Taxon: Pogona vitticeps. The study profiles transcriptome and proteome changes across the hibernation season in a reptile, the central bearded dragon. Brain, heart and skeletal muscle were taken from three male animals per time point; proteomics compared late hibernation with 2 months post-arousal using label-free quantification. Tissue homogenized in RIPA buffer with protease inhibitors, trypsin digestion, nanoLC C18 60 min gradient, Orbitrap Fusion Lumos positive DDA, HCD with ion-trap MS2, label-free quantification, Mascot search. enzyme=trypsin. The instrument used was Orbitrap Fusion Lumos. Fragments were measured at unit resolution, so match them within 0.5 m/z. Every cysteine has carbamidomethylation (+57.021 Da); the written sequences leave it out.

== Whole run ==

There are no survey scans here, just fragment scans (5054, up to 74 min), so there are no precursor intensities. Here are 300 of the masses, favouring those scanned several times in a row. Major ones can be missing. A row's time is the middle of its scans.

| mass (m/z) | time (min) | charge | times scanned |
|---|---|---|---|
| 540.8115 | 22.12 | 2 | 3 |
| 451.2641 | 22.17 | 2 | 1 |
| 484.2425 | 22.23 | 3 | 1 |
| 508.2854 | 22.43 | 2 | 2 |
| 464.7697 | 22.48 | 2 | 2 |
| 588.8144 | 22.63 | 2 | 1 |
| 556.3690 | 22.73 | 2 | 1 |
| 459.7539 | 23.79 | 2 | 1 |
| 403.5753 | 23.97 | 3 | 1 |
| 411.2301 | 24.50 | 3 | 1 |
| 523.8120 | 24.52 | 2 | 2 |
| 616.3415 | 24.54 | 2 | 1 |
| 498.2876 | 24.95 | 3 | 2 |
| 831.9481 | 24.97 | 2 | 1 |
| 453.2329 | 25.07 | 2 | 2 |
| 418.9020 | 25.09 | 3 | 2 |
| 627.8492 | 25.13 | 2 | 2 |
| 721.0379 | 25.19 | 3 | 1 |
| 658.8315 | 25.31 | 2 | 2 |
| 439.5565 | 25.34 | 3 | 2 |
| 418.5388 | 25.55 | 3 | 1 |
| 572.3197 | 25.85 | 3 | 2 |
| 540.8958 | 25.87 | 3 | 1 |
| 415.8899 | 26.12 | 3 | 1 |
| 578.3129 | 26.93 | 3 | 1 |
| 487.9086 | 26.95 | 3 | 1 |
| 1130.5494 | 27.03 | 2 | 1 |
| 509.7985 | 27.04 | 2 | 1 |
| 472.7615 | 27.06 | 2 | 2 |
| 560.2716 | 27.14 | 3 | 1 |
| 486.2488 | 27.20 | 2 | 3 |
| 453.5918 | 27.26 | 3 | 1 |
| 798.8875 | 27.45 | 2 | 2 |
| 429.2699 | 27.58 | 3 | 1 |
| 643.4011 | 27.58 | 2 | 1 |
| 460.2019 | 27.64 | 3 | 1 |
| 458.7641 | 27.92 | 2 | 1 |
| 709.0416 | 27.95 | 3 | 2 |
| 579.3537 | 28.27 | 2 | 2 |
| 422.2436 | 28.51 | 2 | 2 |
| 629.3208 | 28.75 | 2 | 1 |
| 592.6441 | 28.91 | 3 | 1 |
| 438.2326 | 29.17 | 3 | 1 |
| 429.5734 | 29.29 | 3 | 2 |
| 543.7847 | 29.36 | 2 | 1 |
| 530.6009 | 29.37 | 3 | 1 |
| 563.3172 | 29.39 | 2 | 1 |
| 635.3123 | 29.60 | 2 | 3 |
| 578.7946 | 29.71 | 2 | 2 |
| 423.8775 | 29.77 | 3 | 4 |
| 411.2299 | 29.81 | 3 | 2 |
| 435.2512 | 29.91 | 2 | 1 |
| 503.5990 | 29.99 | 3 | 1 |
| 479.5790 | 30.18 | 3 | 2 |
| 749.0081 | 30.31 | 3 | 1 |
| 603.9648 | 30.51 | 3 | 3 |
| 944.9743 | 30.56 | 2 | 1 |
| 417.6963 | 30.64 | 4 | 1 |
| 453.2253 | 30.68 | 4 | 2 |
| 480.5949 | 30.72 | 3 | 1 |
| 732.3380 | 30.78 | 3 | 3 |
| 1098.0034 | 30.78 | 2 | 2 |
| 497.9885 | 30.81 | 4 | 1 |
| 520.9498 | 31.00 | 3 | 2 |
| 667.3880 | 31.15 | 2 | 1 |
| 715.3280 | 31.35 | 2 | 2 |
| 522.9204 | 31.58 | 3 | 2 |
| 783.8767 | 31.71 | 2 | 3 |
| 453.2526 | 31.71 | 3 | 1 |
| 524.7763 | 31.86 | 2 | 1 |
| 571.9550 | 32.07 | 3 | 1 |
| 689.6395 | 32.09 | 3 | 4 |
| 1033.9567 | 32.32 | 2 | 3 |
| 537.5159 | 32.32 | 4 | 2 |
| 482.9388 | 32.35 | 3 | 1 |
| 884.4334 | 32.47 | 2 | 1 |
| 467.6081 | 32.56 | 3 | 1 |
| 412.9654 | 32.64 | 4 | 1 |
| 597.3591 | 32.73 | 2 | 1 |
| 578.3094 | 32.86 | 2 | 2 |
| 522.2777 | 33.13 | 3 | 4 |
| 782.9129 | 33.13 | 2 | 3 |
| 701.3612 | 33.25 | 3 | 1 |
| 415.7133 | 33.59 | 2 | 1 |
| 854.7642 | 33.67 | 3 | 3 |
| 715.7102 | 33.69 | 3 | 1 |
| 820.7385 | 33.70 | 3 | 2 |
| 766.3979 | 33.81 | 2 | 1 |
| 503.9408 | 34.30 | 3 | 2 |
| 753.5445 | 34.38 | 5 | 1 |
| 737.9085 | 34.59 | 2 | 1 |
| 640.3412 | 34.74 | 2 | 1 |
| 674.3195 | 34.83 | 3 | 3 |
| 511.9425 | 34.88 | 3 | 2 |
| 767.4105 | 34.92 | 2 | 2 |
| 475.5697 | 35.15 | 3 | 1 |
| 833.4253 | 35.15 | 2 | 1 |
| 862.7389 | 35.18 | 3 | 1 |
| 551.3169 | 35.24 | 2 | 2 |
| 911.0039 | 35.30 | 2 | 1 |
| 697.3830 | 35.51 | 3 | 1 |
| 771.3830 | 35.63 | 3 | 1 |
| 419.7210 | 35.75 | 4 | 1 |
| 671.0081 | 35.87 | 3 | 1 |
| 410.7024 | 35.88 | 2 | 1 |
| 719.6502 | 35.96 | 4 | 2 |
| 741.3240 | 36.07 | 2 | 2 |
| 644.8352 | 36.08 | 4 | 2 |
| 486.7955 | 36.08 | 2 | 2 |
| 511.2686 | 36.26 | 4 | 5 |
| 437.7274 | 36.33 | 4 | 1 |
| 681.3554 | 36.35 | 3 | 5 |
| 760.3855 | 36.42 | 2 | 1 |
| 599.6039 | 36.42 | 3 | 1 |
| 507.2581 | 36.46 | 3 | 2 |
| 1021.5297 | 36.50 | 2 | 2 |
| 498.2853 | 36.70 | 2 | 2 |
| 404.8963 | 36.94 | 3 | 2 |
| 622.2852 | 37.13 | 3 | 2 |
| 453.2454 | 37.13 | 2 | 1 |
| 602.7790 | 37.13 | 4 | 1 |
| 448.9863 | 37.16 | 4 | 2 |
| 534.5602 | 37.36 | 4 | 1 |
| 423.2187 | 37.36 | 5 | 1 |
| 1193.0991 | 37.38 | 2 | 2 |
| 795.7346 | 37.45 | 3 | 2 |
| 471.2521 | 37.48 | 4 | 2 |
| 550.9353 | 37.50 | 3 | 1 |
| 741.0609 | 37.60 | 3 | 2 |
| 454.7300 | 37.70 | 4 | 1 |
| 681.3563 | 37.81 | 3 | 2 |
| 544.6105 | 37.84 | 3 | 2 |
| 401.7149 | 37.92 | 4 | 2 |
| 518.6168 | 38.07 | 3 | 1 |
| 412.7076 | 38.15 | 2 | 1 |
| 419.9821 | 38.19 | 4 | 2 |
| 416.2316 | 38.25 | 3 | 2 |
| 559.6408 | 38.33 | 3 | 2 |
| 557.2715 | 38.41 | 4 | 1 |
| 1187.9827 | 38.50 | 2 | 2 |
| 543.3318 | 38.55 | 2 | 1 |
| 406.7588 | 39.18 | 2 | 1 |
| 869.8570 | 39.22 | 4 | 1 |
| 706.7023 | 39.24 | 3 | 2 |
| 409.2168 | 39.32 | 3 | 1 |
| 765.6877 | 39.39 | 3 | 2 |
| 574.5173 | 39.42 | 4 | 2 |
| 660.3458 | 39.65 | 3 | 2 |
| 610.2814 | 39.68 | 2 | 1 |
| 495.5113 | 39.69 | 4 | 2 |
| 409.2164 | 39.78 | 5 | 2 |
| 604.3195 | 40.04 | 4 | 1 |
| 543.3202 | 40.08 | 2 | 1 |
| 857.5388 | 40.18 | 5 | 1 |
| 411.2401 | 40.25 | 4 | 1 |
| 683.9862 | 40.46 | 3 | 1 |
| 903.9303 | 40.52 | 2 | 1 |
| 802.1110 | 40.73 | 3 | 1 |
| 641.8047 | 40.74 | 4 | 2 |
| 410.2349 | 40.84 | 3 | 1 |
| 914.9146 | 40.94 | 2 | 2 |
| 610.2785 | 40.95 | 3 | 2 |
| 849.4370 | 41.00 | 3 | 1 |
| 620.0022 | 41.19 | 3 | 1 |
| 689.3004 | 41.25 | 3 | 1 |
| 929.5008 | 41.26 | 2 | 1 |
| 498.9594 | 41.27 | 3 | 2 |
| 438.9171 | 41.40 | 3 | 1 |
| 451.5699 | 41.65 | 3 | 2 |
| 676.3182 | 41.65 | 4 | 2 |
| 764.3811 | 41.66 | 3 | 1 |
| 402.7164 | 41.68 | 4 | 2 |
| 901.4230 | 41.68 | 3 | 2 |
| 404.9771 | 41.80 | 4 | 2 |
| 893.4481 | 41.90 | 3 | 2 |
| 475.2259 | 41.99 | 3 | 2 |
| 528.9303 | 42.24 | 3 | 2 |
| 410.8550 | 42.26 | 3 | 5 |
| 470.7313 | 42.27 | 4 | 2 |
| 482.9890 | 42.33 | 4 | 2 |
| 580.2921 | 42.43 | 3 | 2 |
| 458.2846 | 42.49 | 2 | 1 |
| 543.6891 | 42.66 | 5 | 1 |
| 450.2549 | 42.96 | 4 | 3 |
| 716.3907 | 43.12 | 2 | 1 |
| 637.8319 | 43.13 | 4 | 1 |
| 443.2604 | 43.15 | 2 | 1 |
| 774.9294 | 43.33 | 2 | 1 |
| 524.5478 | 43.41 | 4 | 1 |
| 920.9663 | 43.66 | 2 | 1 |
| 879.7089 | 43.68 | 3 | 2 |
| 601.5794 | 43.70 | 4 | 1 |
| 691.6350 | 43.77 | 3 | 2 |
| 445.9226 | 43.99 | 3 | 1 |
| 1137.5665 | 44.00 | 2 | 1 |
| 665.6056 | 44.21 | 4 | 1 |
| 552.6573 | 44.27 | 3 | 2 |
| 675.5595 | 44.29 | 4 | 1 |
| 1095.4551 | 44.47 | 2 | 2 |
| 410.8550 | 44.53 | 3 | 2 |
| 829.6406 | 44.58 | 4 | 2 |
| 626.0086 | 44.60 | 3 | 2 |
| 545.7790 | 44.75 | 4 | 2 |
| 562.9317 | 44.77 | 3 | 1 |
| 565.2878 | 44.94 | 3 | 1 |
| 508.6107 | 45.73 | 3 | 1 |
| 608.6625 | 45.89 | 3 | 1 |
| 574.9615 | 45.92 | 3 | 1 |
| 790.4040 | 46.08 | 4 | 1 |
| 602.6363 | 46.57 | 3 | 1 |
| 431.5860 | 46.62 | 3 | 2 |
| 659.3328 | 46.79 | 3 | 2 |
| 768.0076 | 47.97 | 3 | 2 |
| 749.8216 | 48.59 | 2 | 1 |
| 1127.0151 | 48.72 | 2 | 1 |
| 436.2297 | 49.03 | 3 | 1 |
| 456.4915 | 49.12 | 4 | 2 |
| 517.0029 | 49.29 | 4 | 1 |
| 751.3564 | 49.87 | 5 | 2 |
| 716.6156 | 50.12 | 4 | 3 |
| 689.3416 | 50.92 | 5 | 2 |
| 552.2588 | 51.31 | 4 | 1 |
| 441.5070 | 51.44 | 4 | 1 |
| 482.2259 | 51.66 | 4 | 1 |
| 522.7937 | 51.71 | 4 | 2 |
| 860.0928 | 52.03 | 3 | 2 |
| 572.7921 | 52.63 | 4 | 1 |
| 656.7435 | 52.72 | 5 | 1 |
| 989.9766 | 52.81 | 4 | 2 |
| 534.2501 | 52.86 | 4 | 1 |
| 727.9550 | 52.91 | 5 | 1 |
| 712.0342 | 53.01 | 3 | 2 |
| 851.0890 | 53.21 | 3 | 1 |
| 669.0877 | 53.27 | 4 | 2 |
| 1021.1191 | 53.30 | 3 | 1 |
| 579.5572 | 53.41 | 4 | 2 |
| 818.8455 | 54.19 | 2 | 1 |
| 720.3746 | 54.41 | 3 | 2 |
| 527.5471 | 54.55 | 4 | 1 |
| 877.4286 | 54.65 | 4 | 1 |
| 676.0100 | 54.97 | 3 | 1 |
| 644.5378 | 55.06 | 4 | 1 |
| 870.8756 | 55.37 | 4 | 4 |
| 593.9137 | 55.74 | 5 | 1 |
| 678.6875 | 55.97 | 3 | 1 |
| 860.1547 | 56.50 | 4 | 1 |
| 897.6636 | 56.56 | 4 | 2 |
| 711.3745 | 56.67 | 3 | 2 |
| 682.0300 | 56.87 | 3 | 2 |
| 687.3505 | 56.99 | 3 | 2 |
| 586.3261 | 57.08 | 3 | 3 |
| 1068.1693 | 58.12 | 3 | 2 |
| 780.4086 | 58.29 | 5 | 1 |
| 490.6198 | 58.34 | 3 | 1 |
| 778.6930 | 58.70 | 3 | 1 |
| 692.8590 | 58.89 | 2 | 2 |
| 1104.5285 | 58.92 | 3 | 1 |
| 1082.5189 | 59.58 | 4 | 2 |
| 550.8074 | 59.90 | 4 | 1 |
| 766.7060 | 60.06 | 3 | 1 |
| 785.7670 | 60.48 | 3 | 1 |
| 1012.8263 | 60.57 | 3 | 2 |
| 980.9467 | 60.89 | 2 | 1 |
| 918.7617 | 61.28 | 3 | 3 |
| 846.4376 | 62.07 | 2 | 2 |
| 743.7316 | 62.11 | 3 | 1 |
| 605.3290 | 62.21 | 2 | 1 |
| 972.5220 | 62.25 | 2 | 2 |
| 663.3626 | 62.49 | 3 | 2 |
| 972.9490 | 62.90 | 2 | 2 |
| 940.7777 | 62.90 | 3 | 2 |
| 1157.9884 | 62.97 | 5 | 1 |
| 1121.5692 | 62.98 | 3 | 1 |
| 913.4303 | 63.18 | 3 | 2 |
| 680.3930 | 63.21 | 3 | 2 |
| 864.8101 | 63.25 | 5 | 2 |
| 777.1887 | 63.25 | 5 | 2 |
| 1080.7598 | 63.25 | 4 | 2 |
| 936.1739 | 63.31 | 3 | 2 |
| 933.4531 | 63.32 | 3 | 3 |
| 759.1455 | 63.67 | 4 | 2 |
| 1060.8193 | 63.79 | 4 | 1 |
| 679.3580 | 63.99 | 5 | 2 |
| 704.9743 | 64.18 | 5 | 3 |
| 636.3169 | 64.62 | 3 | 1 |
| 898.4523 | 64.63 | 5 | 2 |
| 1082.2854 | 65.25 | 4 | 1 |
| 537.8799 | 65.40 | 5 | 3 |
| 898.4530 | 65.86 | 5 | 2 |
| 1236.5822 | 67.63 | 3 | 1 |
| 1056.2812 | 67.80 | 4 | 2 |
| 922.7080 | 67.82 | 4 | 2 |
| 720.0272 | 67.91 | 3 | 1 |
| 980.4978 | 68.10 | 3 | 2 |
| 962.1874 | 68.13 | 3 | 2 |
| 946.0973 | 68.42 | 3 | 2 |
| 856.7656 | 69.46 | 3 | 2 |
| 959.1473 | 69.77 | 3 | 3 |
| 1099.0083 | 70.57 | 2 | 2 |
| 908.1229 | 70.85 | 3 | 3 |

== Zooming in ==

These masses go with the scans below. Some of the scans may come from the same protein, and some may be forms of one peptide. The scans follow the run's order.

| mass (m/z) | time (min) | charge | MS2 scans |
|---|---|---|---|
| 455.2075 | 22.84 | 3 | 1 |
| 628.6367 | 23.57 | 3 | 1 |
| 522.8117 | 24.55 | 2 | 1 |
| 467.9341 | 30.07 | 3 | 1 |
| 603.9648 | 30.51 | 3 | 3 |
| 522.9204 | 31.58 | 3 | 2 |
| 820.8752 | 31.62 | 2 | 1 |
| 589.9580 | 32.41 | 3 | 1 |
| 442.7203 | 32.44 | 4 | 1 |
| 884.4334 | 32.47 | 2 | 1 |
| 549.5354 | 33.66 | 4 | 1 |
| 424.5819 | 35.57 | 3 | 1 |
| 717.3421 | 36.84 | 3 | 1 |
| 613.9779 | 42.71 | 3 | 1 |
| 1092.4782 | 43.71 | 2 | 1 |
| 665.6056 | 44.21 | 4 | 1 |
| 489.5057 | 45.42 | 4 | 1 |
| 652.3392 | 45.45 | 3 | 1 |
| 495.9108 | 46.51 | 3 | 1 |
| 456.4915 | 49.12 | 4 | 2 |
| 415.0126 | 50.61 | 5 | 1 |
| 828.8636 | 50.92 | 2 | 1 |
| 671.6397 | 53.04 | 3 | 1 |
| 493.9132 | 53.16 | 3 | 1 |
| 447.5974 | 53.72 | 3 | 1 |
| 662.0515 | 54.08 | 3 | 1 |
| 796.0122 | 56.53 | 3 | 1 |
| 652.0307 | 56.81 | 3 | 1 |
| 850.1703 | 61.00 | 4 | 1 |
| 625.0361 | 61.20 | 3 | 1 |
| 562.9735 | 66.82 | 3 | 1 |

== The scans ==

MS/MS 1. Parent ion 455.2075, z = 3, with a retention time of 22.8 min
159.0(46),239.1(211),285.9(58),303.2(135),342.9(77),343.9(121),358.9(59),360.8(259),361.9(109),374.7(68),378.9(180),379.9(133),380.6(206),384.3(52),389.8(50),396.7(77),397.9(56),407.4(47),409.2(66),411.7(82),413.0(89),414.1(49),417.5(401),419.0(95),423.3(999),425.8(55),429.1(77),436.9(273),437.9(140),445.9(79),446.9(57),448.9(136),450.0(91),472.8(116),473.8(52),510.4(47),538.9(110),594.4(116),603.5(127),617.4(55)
Peak labels: b2 159.0, y2 303.2, y7^2+ 417.5, y9^2+ 510.4, y10^2+ 538.9, y11-H2O^2+ 594.4, y11^2+ 603.5
Rank 1: SAEGGEGDDKDKR
Certainty: 0.99
From: Calcium-transporting ATPase (ATP2B2, A0ABM5FKB8)

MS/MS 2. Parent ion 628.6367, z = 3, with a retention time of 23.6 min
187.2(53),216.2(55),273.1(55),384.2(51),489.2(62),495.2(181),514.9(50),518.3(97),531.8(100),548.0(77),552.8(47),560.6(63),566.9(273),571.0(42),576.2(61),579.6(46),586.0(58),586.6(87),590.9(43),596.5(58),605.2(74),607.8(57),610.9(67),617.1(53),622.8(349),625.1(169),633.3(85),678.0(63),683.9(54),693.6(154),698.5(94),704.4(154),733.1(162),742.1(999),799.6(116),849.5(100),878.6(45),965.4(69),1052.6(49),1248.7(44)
Peak labels: b2 187.2, b4-H2O 384.2, y5 518.3, y16-H2O^3+ 531.8, y17^3+ 566.9, b12^2+ 590.9, y12^2+ 596.5, precursor-H2O^3+ 622.8, y13^2+ 625.1, y6 633.3, b14^2+ 683.9, y14^2+ 693.6, y7 704.4, y15-H2O^2+ or b8-NH3 733.1, y15^2+ 742.1, y17^2+ 849.5, b10 965.4, b11 1052.6, y13 1248.7
Rank 1: ADSQPHGGQSSKADGSRAK
Certainty: 0.99
From: Calcineurin-binding protein cabin-1 isoform X1 (CABIN1, A0ABM5F2R0)

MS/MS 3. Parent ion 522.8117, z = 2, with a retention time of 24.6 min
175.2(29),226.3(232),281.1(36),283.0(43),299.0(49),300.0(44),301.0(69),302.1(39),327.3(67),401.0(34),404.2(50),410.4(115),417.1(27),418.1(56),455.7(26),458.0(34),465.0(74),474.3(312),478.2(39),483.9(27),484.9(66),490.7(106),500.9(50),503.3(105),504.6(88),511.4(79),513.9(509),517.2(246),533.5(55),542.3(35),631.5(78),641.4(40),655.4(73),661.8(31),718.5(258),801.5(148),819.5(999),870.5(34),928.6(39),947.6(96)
Peak labels: y1 175.2, b2 226.3, b3 327.3, y3 404.2, y7^2+ 410.4, y8^2+ 474.3, y4 503.3, precursor-H2O^2+ 513.9, b5 542.3, y5 631.5, b6 641.4, y6 718.5, y7-H2O 801.5, y7 819.5, b8 870.5, y8 947.6
Rank 1: PKTSKVTQR
Certainty: 0.99
From: Transporter (SLC6A17, A0A6J0V526)

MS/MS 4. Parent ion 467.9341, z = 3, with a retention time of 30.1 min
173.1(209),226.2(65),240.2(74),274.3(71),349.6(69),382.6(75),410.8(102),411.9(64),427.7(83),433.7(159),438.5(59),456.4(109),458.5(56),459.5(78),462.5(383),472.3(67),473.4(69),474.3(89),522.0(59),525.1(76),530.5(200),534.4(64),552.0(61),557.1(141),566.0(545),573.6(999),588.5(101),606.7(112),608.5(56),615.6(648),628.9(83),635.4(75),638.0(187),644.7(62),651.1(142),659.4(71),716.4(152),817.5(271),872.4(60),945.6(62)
Peak labels: nothing assigned
Rank 1: not identified

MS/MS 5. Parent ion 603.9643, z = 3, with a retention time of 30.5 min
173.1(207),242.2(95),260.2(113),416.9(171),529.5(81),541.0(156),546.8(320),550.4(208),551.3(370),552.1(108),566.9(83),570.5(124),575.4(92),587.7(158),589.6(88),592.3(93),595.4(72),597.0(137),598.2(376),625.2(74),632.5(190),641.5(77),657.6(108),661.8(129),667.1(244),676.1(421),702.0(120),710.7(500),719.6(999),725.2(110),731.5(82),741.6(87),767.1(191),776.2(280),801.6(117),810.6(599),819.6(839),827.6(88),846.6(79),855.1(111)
Peak labels: b2 173.1, b3-H2O 242.2, b3 260.2, y7^2+ 416.9, y17^3+ 570.5, b13^2+ 575.4, y11^2+ 597.0, precursor-H2O^3+ 598.2, y12^2+ 632.5, y13-H2O^2+ 667.1, y13^2+ 676.1, y14^2+ 719.6, y15^2+ 776.2, y16^2+ 819.6, y17^2+ 855.1
Rank 1: TASLSSATSGDGNRSRSR
Certainty: 0.99
From: Protein NDRG2 (NDRG2, A0A6J0UQN3)

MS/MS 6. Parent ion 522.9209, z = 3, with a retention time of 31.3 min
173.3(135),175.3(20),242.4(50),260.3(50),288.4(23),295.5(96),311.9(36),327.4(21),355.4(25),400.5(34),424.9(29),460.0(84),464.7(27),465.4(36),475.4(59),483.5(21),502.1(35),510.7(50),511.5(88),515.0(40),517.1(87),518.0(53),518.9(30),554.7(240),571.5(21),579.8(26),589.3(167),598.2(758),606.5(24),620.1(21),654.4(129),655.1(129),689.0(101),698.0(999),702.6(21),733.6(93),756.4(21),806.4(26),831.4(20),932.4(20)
Compared with scan 5, the neutral mass is about 243.13 Da lighter. Recurring here: that scan's b2 and b3. Moved by the same mass, divided by the ion's charge: scan 5's y7^2+ to 295.5 (y5^2+ here), y11^2+ to 475.4 (y9^2+ here), y12^2+ to 510.7 (y10^2+ here), y13^2+ to 554.7 (y11^2+ here), y14^2+ to 598.2 (y12^2+ here).
Peak labels: b2 173.3, y1 175.3, b3 260.3, y5^2+ 295.5, b4-H2O 355.4, y8^2+ 424.9, y9^2+ 475.4, y10^2+ 510.7, precursor-H2O^3+ 517.1, y11^2+ 554.7, y5-H2O 571.5, y5 589.3, y12^2+ 598.2, y13^2+ 654.4, y14-H2O^2+ 689.0, y14^2+ 698.0, y15^2+ 733.6, b9 806.4
Rank 1: TASLSSATSGDGNRSR
Certainty: 0.99
From: Protein NDRG2 (NDRG2, A0A6J0UQN3)

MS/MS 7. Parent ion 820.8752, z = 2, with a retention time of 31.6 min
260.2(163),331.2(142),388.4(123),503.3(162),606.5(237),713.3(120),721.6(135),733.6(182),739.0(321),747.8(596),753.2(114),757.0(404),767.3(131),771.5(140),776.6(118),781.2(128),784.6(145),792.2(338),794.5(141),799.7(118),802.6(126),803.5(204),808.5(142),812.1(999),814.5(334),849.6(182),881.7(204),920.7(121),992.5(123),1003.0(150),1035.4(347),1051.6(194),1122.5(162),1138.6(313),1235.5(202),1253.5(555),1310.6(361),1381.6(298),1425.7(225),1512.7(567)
Peak labels: y2 260.2, b3 331.2, y3 388.4, b5 503.3, y5 606.5, y13^2+ 713.3, y6 721.6, b14^2+ or y14-H2O^2+ 747.8, y14^2+ 757.0, b8 792.2, precursor-H2O^2+ 812.1, y7 849.6, b10 1035.4, y9 1051.6, b11 1122.5, y10 1138.6, b12-H2O 1235.5, b12 or y11 1253.5, y12 1310.6, b13 1381.6, y13 1425.7, y14 1512.7
Rank 1: KSDGDSSDQDSMKLK
Certainty: 0.99
From: Actin-binding LIM protein 2 (ABLIM2, A0A6J0UTC9)

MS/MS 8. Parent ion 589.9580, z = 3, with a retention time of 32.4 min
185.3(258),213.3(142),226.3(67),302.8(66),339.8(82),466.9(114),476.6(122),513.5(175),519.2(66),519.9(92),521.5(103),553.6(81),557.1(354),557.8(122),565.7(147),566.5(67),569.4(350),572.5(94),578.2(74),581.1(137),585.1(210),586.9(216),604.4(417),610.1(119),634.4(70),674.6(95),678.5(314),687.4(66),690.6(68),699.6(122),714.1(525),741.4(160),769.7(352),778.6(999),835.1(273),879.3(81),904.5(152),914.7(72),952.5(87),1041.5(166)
Peak labels: a2 185.3, b2 213.3, y5^2+ 302.8, y12^3+ 476.6, y13^3+ 519.2, y8^2+ 521.5, y14^3+ 557.1, y5 604.4, y11^2+ 678.5, y12^2+ 714.1, y6 741.4, y13^2+ 778.6, y14^2+ 835.1, y7 904.5, y8 1041.5
Rank 1: VLEAGEKHYHPTCAR
Certainty: 0.99
From: Actin-binding LIM protein 2 (ABLIM2, A0A6J0UTC9)

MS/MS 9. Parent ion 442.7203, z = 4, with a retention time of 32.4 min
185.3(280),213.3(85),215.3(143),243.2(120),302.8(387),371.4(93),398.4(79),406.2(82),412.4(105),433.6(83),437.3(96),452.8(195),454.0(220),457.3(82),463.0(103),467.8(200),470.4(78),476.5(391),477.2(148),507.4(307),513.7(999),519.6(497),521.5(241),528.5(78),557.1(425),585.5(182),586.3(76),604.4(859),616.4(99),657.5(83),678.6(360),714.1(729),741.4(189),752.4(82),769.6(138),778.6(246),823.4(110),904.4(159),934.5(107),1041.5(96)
The same neutral mass as scan 8, in a different charge state and at about the same time. Recurring here: scan 8's y8, y8^2+, y11^2+, y12^2+, y12^3+, y13^2+, y13^3+ and y14^3+.
Peak labels: a2 185.3, b2 213.3, y5^2+ 302.8, y6^2+ 371.4, y3 406.2, y10^3+ 433.6, y7^2+ or y11^3+ 452.8, b5 470.4, y12^3+ 476.5, y4 507.4, y13^3+ 519.6, y8^2+ 521.5, y14^3+ 557.1, y9^2+ 585.5, y5 604.4, y11^2+ 678.6, y12^2+ 714.1, y6 741.4, y13-H2O^2+ 769.6, y13^2+ 778.6, y7 904.4, y8 1041.5
Rank 1: VLEAGEKHYHPTCAR
Certainty: 0.99
From: Actin-binding LIM protein 2 (ABLIM2, A0A6J0UTC9)

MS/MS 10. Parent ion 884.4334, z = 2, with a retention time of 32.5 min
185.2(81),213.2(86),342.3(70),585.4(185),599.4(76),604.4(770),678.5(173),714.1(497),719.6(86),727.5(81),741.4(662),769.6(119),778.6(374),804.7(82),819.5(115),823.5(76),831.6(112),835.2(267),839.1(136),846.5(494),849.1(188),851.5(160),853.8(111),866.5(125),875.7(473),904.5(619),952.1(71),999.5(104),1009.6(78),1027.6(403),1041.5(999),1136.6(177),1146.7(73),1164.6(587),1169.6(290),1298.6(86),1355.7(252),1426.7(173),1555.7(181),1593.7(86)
Same neutral mass as scan 8, in a different charge state and at about the same time. Shared peaks include scan 8's y5, y6, y7, y8, y11^2+, y12^2+, y13^2+ and y14^2+.
Peak labels: a2 185.2, b2 213.2, b3 342.3, y9^2+ 585.4, b6 599.4, y5 604.4, y11^2+ 678.5, y12^2+ 714.1, b7 727.5, y6 741.4, y13-H2O^2+ 769.6, y13^2+ 778.6, y14^2+ 835.2, b8-H2O 846.5, precursor-H2O^2+ 875.7, y7 904.5, a9 999.5, b9-H2O 1009.6, b9 1027.6, y8 1041.5, a10 1136.6, b10-H2O 1146.7, b10 1164.6, y9 1169.6, y10 1298.6, y11 1355.7, y12 1426.7, y13 1555.7, b14 1593.7
Rank 1: VLEAGEKHYHPTCAR
Certainty: 0.99
From: Actin-binding LIM protein 2 (ABLIM2, A0A6J0UTC9)

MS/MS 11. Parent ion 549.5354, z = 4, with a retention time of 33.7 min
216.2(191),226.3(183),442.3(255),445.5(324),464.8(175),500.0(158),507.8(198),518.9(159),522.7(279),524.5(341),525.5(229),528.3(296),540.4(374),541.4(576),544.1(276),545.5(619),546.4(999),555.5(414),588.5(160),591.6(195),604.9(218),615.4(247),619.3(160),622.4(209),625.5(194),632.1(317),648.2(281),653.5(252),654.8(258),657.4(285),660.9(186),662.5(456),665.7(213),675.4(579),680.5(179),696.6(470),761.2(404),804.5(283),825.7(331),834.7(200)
Peak labels: b2 216.2, y4 445.5, b13^3+ 464.8, b14^3+ 507.8, y14^3+ 524.5, b5 528.3, precursor-H2O^4+ 545.5, y5 546.4, b6 625.5, b12^2+ 632.1, y6-H2O 657.4, y18^3+ 660.9, y6 675.4, b13^2+ 696.6, b14^2+ 761.2, y7 804.5, b15^2+ 825.7, y15^2+ 834.7
Rank 1: SKSPKPPKPAEDEEETGLQK
Certainty: 0.90
From: Protocadherin-1 isoform X1 (PCDH1, A0A6J0U2L9)

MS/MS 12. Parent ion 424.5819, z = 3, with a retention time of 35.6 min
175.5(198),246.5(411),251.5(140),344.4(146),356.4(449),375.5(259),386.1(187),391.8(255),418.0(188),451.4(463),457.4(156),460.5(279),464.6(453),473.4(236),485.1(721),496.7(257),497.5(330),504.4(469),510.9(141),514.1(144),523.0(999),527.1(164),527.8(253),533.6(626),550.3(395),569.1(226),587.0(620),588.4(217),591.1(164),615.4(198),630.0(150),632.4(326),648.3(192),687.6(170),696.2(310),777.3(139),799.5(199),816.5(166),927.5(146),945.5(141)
Peak labels: y1 175.5, y2 246.5, y6^2+ or y3-NH3 344.4, y4 460.5, y8^2+ 473.4, b9^2+ or y9-H2O^2+ 514.1, y9^2+ 523.0, y10^2+ 587.0, y5 588.4, y6 687.6, y7 816.5
Rank 1: VKVEEVKVDAR
Certainty: 0.99
From: Nucleolar and coiled-body phosphoprotein 1 isoform X1 (NOLC1, A0A6J0TII6)

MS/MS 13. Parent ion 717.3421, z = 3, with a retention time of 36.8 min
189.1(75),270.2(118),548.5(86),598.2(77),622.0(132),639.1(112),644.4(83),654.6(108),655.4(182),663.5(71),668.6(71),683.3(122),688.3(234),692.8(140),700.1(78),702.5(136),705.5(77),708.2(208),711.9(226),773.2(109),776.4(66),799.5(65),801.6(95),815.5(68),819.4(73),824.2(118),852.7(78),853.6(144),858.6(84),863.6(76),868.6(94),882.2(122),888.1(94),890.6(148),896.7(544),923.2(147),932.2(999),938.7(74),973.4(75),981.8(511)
Peak labels: b2 189.1, b3-H2O 270.2, y4 548.5, y14^3+ 598.2, y15^3+ 622.0, y10^2+ 639.1, b11^2+ 644.4, y5 663.5, y12^2+ 773.2, y13^2+ 852.7, y7 863.6, b15^2+ 882.2, y14^2+ 896.7, y15^2+ 932.2, b16^2+ 938.7, y16^2+ 981.8
Rank 1: STVASCMHRQETVDCLKK
Certainty: 0.99
From: calcium/calmodulin-dependent protein kinase (CAMK2A, A0A6J0UR08)

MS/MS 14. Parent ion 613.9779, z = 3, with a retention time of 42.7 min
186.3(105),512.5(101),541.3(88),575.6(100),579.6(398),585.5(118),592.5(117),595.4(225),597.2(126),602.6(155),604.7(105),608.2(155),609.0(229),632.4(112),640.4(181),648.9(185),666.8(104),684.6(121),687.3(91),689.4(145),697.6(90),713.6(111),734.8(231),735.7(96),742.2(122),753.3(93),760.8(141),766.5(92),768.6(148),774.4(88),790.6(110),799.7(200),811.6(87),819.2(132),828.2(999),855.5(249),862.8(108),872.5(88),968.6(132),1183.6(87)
Peak labels: b2 186.3, y4 512.5, y16^3+ 595.4, precursor-H2O^3+ 608.2, y5 640.4, y11^2+ 648.9, y12-H2O^2+ 697.6, y13^2+ 734.8, y6 768.6, y14^2+ 799.7, y15-H2O^2+ 819.2, y15^2+ 828.2, y7 855.5, b9 872.5, y8 968.6, y10 1183.6
Rank 1: GKGEGDLSQLSKQYSSR
Certainty: 0.99
From: Spliceosome-associated protein CWC15 homolog (CWC15, A0A6J0V0E3)

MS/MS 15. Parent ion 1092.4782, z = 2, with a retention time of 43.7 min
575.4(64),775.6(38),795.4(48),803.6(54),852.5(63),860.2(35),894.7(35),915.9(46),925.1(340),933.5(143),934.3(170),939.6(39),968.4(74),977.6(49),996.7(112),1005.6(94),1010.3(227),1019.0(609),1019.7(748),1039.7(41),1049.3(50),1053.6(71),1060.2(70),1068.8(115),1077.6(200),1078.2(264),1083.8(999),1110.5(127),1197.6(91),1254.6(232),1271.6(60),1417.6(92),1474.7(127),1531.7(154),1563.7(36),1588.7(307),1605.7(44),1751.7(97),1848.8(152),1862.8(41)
Peak labels: y5-NH3 575.4, y7-NH3 795.4, y18^2+ 803.6, y8-NH3 852.5, y20^2+ 933.5, y9-NH3 939.6, y22-H2O^2+ or y10-NH3 996.7, y22^2+ 1005.6, b23^2+ 1010.3, y23^2+ 1049.3, y11-NH3 1053.6, precursor-H2O^2+ 1083.8, y12-NH3 1110.5, y13-NH3 1197.6, y14-NH3 1254.6, y14 1271.6, y15-NH3 1417.6, y16-NH3 1474.7, y17-NH3 1531.7, y18-NH3 1588.7, y18 1605.7, y19-NH3 1751.7, y20-NH3 1848.8, b22 1862.8
Rank 1: SSGSPYGGGYGSGGGSGGYGGRRF
Certainty: 0.90
From: Heterogeneous nuclear ribonucleoprotein A3 isoform X1 (HNRNPA3, A0ABM5EU15)

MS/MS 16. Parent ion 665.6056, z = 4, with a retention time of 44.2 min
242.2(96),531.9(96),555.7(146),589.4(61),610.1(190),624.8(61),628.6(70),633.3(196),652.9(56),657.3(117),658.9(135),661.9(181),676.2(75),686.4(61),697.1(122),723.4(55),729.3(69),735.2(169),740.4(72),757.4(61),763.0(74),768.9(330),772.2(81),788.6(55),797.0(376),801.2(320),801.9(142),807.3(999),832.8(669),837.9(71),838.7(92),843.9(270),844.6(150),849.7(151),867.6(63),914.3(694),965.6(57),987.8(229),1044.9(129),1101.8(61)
Peak labels: b2 242.2, y15^3+ 531.9, y16^3+ 555.7, y17^3+ 610.1, y18^3+ 658.9, y12^2+ 676.2, b6 686.4, b13-H2O^2+ or y19^3+ 697.1, y20^3+ 735.2, y13^2+ 740.4, y14^2+ 768.9, y15^2+ 797.0, y16^2+ 832.8, y23^3+ 849.7, y17^2+ 914.3, y9 965.6, y18^2+ 987.8, y19^2+ 1044.9, y20^2+ 1101.8
Rank 1: LQDTNNFYAGGQTKRPPKLGQIGR
Certainty: 0.99
From: Calcium/calmodulin-dependent protein kinase II inhibitor 1 (CAMK2N1, A0A6J0SK92)

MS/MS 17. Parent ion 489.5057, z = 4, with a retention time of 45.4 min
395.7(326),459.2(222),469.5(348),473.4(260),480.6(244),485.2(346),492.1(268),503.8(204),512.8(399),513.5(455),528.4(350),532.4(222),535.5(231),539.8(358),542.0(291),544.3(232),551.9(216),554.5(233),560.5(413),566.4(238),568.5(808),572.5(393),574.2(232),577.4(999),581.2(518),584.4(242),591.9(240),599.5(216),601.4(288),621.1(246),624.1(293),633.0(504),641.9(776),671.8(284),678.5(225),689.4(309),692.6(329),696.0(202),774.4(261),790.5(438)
Peak labels: b5 459.2, precursor-H2O^4+ 485.2, y9^2+ 512.8, b6-H2O 554.5, y5 560.5, b6 572.5, y10^2+ 577.4, y11^2+ 641.9, y6 689.4, y12^2+ 692.6, y7 790.5
Rank 1: SKVGSLTEESFTEGKISR
Certainty: 0.99
From: PDZ domain-containing protein GIPC2 (GIPC2, A0ABM5G8F5)

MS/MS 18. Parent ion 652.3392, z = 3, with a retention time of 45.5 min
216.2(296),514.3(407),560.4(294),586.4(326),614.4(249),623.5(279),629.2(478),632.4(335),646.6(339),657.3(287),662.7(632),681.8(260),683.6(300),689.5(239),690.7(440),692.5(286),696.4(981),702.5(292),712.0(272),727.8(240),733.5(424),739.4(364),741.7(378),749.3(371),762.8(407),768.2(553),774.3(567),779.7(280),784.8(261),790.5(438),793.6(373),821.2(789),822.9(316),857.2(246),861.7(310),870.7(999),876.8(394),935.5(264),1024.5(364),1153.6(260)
The same neutral mass as scan 17, at another charge and at about the same time. The peaks in common include scan 17's y5, y7 and y12^2+.
Peak labels: b2 216.2, y5 560.4, y17^3+ 623.5, precursor-H2O^3+ 646.6, y6 or b13-H2O^2+ 689.5, y12^2+ 692.5, y13^2+ 749.3, y7 790.5, y15^2+ 821.2, y16^2+ 870.7, y9 1024.5, y10 1153.6
Rank 1: SKVGSLTEESFTEGKISR
Certainty: 0.99
From: PDZ domain-containing protein GIPC2 (GIPC2, A0ABM5G8F5)

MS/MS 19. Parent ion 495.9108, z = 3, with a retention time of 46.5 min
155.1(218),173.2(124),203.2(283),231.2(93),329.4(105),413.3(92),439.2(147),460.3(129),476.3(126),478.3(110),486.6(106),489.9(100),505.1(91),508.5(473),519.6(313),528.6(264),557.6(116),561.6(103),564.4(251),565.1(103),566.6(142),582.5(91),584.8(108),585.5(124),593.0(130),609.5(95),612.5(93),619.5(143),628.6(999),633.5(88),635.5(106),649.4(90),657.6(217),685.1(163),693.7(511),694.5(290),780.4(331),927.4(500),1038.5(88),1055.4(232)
Peak labels: a2 203.2, b2 231.2, b4-H2O or y10-H2O^3+ 413.3, y8^2+ 528.6, y4 564.4, y9^2+ 584.8, y10^2+ 628.6, y11-H2O^2+ 685.1, y11^2+ or y5 693.7, y6 780.4, y7 927.4, y8 1055.4
Rank 1: VMSLQFSECRTK
Certainty: 0.99
From: Ras GTPase-activating protein-binding protein 2 isoform X1 (G3BP2, A0A6J0UU98)

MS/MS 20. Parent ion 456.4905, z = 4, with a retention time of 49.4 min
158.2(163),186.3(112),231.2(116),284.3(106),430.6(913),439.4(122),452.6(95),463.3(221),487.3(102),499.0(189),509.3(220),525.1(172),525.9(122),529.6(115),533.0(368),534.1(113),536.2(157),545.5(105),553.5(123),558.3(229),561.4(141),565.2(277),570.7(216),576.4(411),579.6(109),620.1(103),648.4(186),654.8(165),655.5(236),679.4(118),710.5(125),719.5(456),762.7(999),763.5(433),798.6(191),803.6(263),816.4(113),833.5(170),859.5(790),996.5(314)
Peak labels: y1-NH3 158.2, y6^2+ 430.6, y3 463.3, a5 487.3, y7^2+ 499.0, y13^3+ 533.0, y4-H2O or a6 558.3, y14^3+ 570.7, y4 576.4, y10^2+ 654.8, y11-H2O^2+ 710.5, y11^2+ 719.5, y12^2+ 762.7, y13^2+ 798.6, y6 859.5, y7 996.5
Rank 1: INASEALKHPWICQR
Certainty: 0.99
From: a variant or close relative of calcium/calmodulin-dependent protein kinase (CAMK2A, A0A6J0UR08)

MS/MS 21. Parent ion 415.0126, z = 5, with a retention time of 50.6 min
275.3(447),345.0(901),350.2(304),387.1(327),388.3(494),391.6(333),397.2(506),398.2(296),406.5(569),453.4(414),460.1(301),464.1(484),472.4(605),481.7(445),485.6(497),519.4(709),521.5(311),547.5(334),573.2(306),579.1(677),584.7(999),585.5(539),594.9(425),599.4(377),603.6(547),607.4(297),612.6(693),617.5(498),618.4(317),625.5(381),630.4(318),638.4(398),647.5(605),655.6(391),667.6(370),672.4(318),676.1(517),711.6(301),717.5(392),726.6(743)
Peak labels: nothing assigned
Rank 1: unidentified

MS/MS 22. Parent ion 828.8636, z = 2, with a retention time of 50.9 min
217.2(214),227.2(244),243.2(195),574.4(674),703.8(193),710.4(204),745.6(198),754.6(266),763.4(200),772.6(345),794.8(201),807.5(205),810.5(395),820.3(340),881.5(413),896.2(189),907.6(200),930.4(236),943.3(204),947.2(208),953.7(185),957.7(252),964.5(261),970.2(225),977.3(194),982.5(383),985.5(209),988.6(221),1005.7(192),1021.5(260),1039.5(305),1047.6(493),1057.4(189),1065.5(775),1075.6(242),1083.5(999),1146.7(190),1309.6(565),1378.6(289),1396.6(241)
Peak labels: b2-H2O 217.2, y2-H2O 243.2, y5 574.4, b14^2+ 763.4, b7 810.5, precursor-H2O^2+ 820.3, b8 881.5, b9-H2O 964.5, b9 982.5, b10-H2O 1065.5, b10 1083.5, b12 1309.6, b13-H2O 1378.6, b13 1396.6
Rank 1: FSSGYHMATTPESEL
Certainty: 0.99
From: Transporter (SLC6A17, A0A6J0V526)

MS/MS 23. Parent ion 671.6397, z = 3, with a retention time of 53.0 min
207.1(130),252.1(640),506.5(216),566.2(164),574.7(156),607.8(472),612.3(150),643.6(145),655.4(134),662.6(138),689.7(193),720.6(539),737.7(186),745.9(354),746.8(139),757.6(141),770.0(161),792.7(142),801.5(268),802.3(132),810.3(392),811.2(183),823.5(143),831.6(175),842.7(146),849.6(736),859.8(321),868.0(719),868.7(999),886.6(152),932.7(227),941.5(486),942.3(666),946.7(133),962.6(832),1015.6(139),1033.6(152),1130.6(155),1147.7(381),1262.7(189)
Peak labels: y4 506.5, y10^2+ 574.7, y6 720.6, y13^2+ 745.9, b14-H2O^2+ or y14^2+ 810.3, y7-H2O 831.6, y7 849.6, y15^2+ 868.0, y16-H2O^2+ 932.7, y16^2+ 941.5, y8 962.6, b9-H2O 1033.6, y10 1147.7, y11 1262.7
Rank 1: MFDENNDGKLELTEMAR
Certainty: 0.99
From: Calbindin (CALB1, A0A6J0VB31)

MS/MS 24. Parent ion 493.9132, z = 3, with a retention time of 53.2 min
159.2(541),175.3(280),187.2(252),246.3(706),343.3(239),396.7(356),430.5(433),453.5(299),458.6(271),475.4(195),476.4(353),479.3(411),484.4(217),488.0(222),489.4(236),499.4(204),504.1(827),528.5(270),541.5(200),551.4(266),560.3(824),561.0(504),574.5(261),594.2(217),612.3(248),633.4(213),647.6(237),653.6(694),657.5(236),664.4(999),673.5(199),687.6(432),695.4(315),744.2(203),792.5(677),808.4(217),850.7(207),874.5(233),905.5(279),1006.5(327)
Peak labels: imm(W) 159.2, y1 or b2 175.3, y2 246.3, y3-H2O or b3-H2O 343.3, y7^2+ 396.7, y8^2+ 453.5, precursor-H2O^3+ 488.0, y9^2+ 504.1, b10-H2O^2+ or y10-H2O^2+ 551.4, y10^2+ or b10^2+ 560.3, y11^2+ or b12^2+ 653.6, y6 664.4, y7 792.5, y8 905.5, y9 1006.5
Rank 1: SSWLTLKGDMDAR
Certainty: 0.99
From: Actin-binding LIM protein 2 (ABLIM2, A0A6J0UTC9)

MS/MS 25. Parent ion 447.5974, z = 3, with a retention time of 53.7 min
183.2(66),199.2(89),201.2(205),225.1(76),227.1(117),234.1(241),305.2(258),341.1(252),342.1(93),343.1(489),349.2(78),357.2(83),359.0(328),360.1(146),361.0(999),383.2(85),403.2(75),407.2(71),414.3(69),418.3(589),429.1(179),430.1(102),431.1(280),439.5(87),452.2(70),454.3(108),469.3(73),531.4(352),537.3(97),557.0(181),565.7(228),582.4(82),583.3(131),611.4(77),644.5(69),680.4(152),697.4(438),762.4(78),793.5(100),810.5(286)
Peak labels: a2 201.2, y2 234.1, y3 305.2, b6^2+ 349.2, b3 357.2, y4 418.3, b4 454.3, y5 531.4, y10^2+ 557.0, b5 583.3, y6 644.5, b6 697.4, b7 810.5
Rank 1: DLKPENLLLASK
Certainty: 0.99
From: calcium/calmodulin-dependent protein kinase (CAMK2A, A0A6J0UR08)

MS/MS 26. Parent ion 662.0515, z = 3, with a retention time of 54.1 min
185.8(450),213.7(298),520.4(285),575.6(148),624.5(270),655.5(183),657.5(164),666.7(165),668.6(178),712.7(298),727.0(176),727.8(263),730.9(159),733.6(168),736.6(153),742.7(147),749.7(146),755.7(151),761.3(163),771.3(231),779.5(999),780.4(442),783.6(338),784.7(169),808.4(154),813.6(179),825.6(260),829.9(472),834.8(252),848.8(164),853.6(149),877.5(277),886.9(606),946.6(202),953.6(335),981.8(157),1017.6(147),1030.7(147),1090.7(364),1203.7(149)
Peak labels: y13^3+ 520.4, y5 575.6, y16^3+ 624.5, y11-H2O^2+ 657.5, y11^2+ 666.7, y6 712.7, y12^2+ 730.9, y13^2+ 779.5, y7 825.6, y14^2+ 829.9, y15-H2O^2+ or b8-NH3 877.5, y15^2+ 886.9, y8 953.6, y9 1090.7, y10 1203.7
Rank 1: LVLTPEQLHQLHTRLVS
Certainty: 0.99
From: Dynactin subunit 1 (DCTN1, A0ABM5GKY1)

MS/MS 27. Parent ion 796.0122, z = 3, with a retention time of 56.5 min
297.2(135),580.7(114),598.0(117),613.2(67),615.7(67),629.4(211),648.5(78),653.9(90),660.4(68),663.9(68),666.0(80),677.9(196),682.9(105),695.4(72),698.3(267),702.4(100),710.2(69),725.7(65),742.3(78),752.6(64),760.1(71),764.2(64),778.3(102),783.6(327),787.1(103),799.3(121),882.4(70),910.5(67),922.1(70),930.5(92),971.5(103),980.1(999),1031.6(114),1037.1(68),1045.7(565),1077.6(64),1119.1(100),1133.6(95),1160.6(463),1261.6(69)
Peak labels: y2 297.2, b11^2+ 580.7, b12^2+ 629.4, b18^3+ 653.9, b13^2+ 677.9, b7 698.3, b8-NH3 778.3, b15^2+ 783.6, a9 882.4, b9 910.5, b18^2+ 980.1, b19^2+ 1045.7, b20^2+ 1119.1, b11 1160.6
Rank 1: ANRSGPDPDHLPPPNYDDMFM
Certainty: 0.99
From: Proteasome inhibitor PI31 subunit (PSMF1, A0A6J0SCR7)

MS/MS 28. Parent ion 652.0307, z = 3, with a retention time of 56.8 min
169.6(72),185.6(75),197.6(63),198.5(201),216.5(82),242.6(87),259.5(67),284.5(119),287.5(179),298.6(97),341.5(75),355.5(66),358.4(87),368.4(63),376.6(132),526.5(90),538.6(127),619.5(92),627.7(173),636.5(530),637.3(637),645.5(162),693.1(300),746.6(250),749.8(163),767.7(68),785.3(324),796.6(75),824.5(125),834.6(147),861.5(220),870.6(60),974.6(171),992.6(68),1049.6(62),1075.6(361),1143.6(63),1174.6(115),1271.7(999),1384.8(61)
Peak labels: a5 358.4, b5-H2O 368.4, y9^2+ or b12-H2O^2+ 538.6, y11^2+ 636.5, y5 645.5, y12^2+ 693.1, y6 746.6, y13^2+ 749.8, y14^2+ 785.3, y15^2+ 834.6, y7 861.5, y8 974.6, y9 1075.6, y10 1174.6, y11 1271.7, y12 1384.8
Rank 1: GSAAVALLPVTLDTPMNRK
Certainty: 0.99
From: Dihydropteridine reductase (QDPR, A0A6J0V1R2)

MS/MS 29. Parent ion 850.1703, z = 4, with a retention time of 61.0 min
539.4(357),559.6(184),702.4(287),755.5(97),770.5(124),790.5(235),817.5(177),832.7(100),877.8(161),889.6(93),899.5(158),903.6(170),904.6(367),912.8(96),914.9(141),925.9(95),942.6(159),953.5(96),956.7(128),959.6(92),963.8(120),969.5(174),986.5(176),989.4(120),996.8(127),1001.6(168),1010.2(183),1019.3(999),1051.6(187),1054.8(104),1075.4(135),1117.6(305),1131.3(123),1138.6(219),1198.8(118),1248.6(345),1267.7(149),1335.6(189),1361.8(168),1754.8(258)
Peak labels: y5 539.4, b11^2+ 559.6, y6 702.4, b8 790.5, y7 817.5, y15^2+ 877.8, b25^3+ 899.5, b9 903.6, y8 904.6, b27^3+ 986.5, y18-H2O^2+ 1010.2, y18^2+ 1019.3, y9 1051.6, b30^3+ or y19^2+ 1075.4, b11 1117.6, y10 1138.6, y21^2+ 1198.8, y11 1267.7, b13 1361.8, y15 1754.8
Rank 1: FLKSGDAAIVDMIPGKPMCVESFSDYPPLGR
Certainty: 0.99
From: Elongation factor 1-alpha (EEF1A1, A0A6J0T3F0)

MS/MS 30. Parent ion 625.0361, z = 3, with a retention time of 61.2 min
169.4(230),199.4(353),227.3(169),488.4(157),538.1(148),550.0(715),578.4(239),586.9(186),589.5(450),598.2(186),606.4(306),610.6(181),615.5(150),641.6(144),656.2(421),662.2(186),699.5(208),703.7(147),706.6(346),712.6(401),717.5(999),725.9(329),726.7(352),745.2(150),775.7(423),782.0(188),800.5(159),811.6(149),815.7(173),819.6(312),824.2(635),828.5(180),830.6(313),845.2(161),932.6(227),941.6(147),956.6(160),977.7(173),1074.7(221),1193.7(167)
Peak labels: a2 199.4, b2 227.3, y14^3+ 550.0, y5 578.4, y11^2+ 662.2, y6 706.6, y12^2+ 725.9, y13^2+ 775.7, y7 819.6, y14^2+ 824.2, y8 932.6, b8 941.6, y10 1193.7
Rank 1: LLPVQENFLIKFQGVK
Certainty: 0.99
From: Calbindin (CALB1, A0A6J0VB31)

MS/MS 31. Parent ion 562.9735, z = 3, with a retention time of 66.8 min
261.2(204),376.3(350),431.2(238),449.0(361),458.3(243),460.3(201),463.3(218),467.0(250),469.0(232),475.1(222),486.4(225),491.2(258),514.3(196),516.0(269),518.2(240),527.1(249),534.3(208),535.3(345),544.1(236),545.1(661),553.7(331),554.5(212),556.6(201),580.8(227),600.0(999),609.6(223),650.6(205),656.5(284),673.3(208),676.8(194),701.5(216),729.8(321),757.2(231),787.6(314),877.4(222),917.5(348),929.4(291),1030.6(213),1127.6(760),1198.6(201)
Peak labels: b3 376.3, y3 431.2, y8^2+ 516.0, y10^2+ 600.0, y11^2+ 656.5, y5 673.3, y12^2+ 729.8, b13^2+ 757.2, y13^2+ 787.6, y7 917.5, y8 1030.6, y9 or b10 1127.6, y10 1198.6
Rank 1: IDFLAPLEDLEKQR
Certainty: 0.99
From: Serine/threonine-protein kinase PRP4 homolog (PRP4K, A0ABM5GAJ4)

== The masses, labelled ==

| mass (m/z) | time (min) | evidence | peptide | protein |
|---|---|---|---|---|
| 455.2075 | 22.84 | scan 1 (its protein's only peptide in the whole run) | SAEGGEGDDKDKR | ATP2B2 (rests on one peptide) |
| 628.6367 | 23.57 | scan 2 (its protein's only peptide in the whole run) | ADSQPHGGQSSKADGSRAK | CABIN1 (rests on one peptide) |
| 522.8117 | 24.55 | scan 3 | PKTSKVTQR | SLC6A17 |
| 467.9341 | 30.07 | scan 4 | unknown | - |
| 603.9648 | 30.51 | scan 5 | TASLSSATSGDGNRSRSR | NDRG2 |
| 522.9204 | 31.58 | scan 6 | TASLSSATSGDGNRSR | NDRG2 |
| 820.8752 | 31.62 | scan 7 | KSDGDSSDQDSMKLK | ABLIM2 |
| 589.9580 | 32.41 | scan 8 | VLEAGEKHYHPTCAR | ABLIM2 |
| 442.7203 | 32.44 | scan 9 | VLEAGEKHYHPTCAR | ABLIM2 |
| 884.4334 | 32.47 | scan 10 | VLEAGEKHYHPTCAR | ABLIM2 |
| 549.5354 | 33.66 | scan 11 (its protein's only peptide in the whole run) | SKSPKPPKPAEDEEETGLQK | PCDH1 (rests on one peptide) |
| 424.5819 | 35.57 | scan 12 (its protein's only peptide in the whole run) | VKVEEVKVDAR | NOLC1 (rests on one peptide) |
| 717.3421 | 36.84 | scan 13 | STVASCMHRQETVDCLKK | CAMK2A |
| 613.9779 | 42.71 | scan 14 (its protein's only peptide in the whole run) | GKGEGDLSQLSKQYSSR | CWC15 (rests on one peptide) |
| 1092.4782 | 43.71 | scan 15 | SSGSPYGGGYGSGGGSGGYGGRRF | HNRNPA3 |
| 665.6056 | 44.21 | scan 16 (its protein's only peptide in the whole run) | LQDTNNFYAGGQTKRPPKLGQIGR | CAMK2N1 (rests on one peptide) |
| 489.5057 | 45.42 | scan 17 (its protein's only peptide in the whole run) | SKVGSLTEESFTEGKISR | GIPC2 (rests on one peptide) |
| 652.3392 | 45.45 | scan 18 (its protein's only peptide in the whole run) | SKVGSLTEESFTEGKISR | GIPC2 (rests on one peptide) |
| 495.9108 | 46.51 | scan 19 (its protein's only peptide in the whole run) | VMSLQFSECRTK | G3BP2 (rests on one peptide) |
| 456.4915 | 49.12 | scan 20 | INASEALKHPWICQR | a variant or close relative of CAMK2A |
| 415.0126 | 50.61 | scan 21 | unknown | - |
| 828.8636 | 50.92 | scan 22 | FSSGYHMATTPESEL | SLC6A17 |
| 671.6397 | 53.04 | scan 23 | MFDENNDGKLELTEMAR | CALB1 |
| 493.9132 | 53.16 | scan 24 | SSWLTLKGDMDAR | ABLIM2 |
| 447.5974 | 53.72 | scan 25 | DLKPENLLLASK | CAMK2A |
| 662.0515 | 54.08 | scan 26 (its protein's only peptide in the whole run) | LVLTPEQLHQLHTRLVS | DCTN1 (rests on one peptide) |
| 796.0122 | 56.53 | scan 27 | ANRSGPDPDHLPPPNYDDMFM | PSMF1 |
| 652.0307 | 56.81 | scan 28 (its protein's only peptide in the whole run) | GSAAVALLPVTLDTPMNRK | QDPR (rests on one peptide) |
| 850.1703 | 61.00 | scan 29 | FLKSGDAAIVDMIPGKPMCVESFSDYPPLGR | EEF1A1 |
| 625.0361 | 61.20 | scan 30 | LLPVQENFLIKFQGVK | CALB1 |
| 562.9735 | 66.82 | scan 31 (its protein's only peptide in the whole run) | IDFLAPLEDLEKQR | PRP4K (rests on one peptide) |

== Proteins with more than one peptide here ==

- Scans 3 and 22: 2 peptides of Transporter (SLC6A17, A0A6J0V526). These scans cover residues 2-10 and 712-726 of its 726 residues.
- Scans 5 and 6: 2 peptides of Protein NDRG2 (NDRG2, A0A6J0UQN3). These scans cover residues 345-362 of its 384 residues.
- Scans 7, 8, 9, 10 and 24: 3 peptides of Actin-binding LIM protein 2 (ABLIM2, A0A6J0UTC9). These scans cover residues 223-237 and 480-507 of its 645 residues.
- Scans 13, 20 and 25: 3 peptides of calcium/calmodulin-dependent protein kinase (CAMK2A, A0A6J0UR08) or of its close relatives.
- Scans 23 and 30: 2 peptides of Calbindin (CALB1, A0A6J0VB31). These scans cover residues 154-186 of its 262 residues.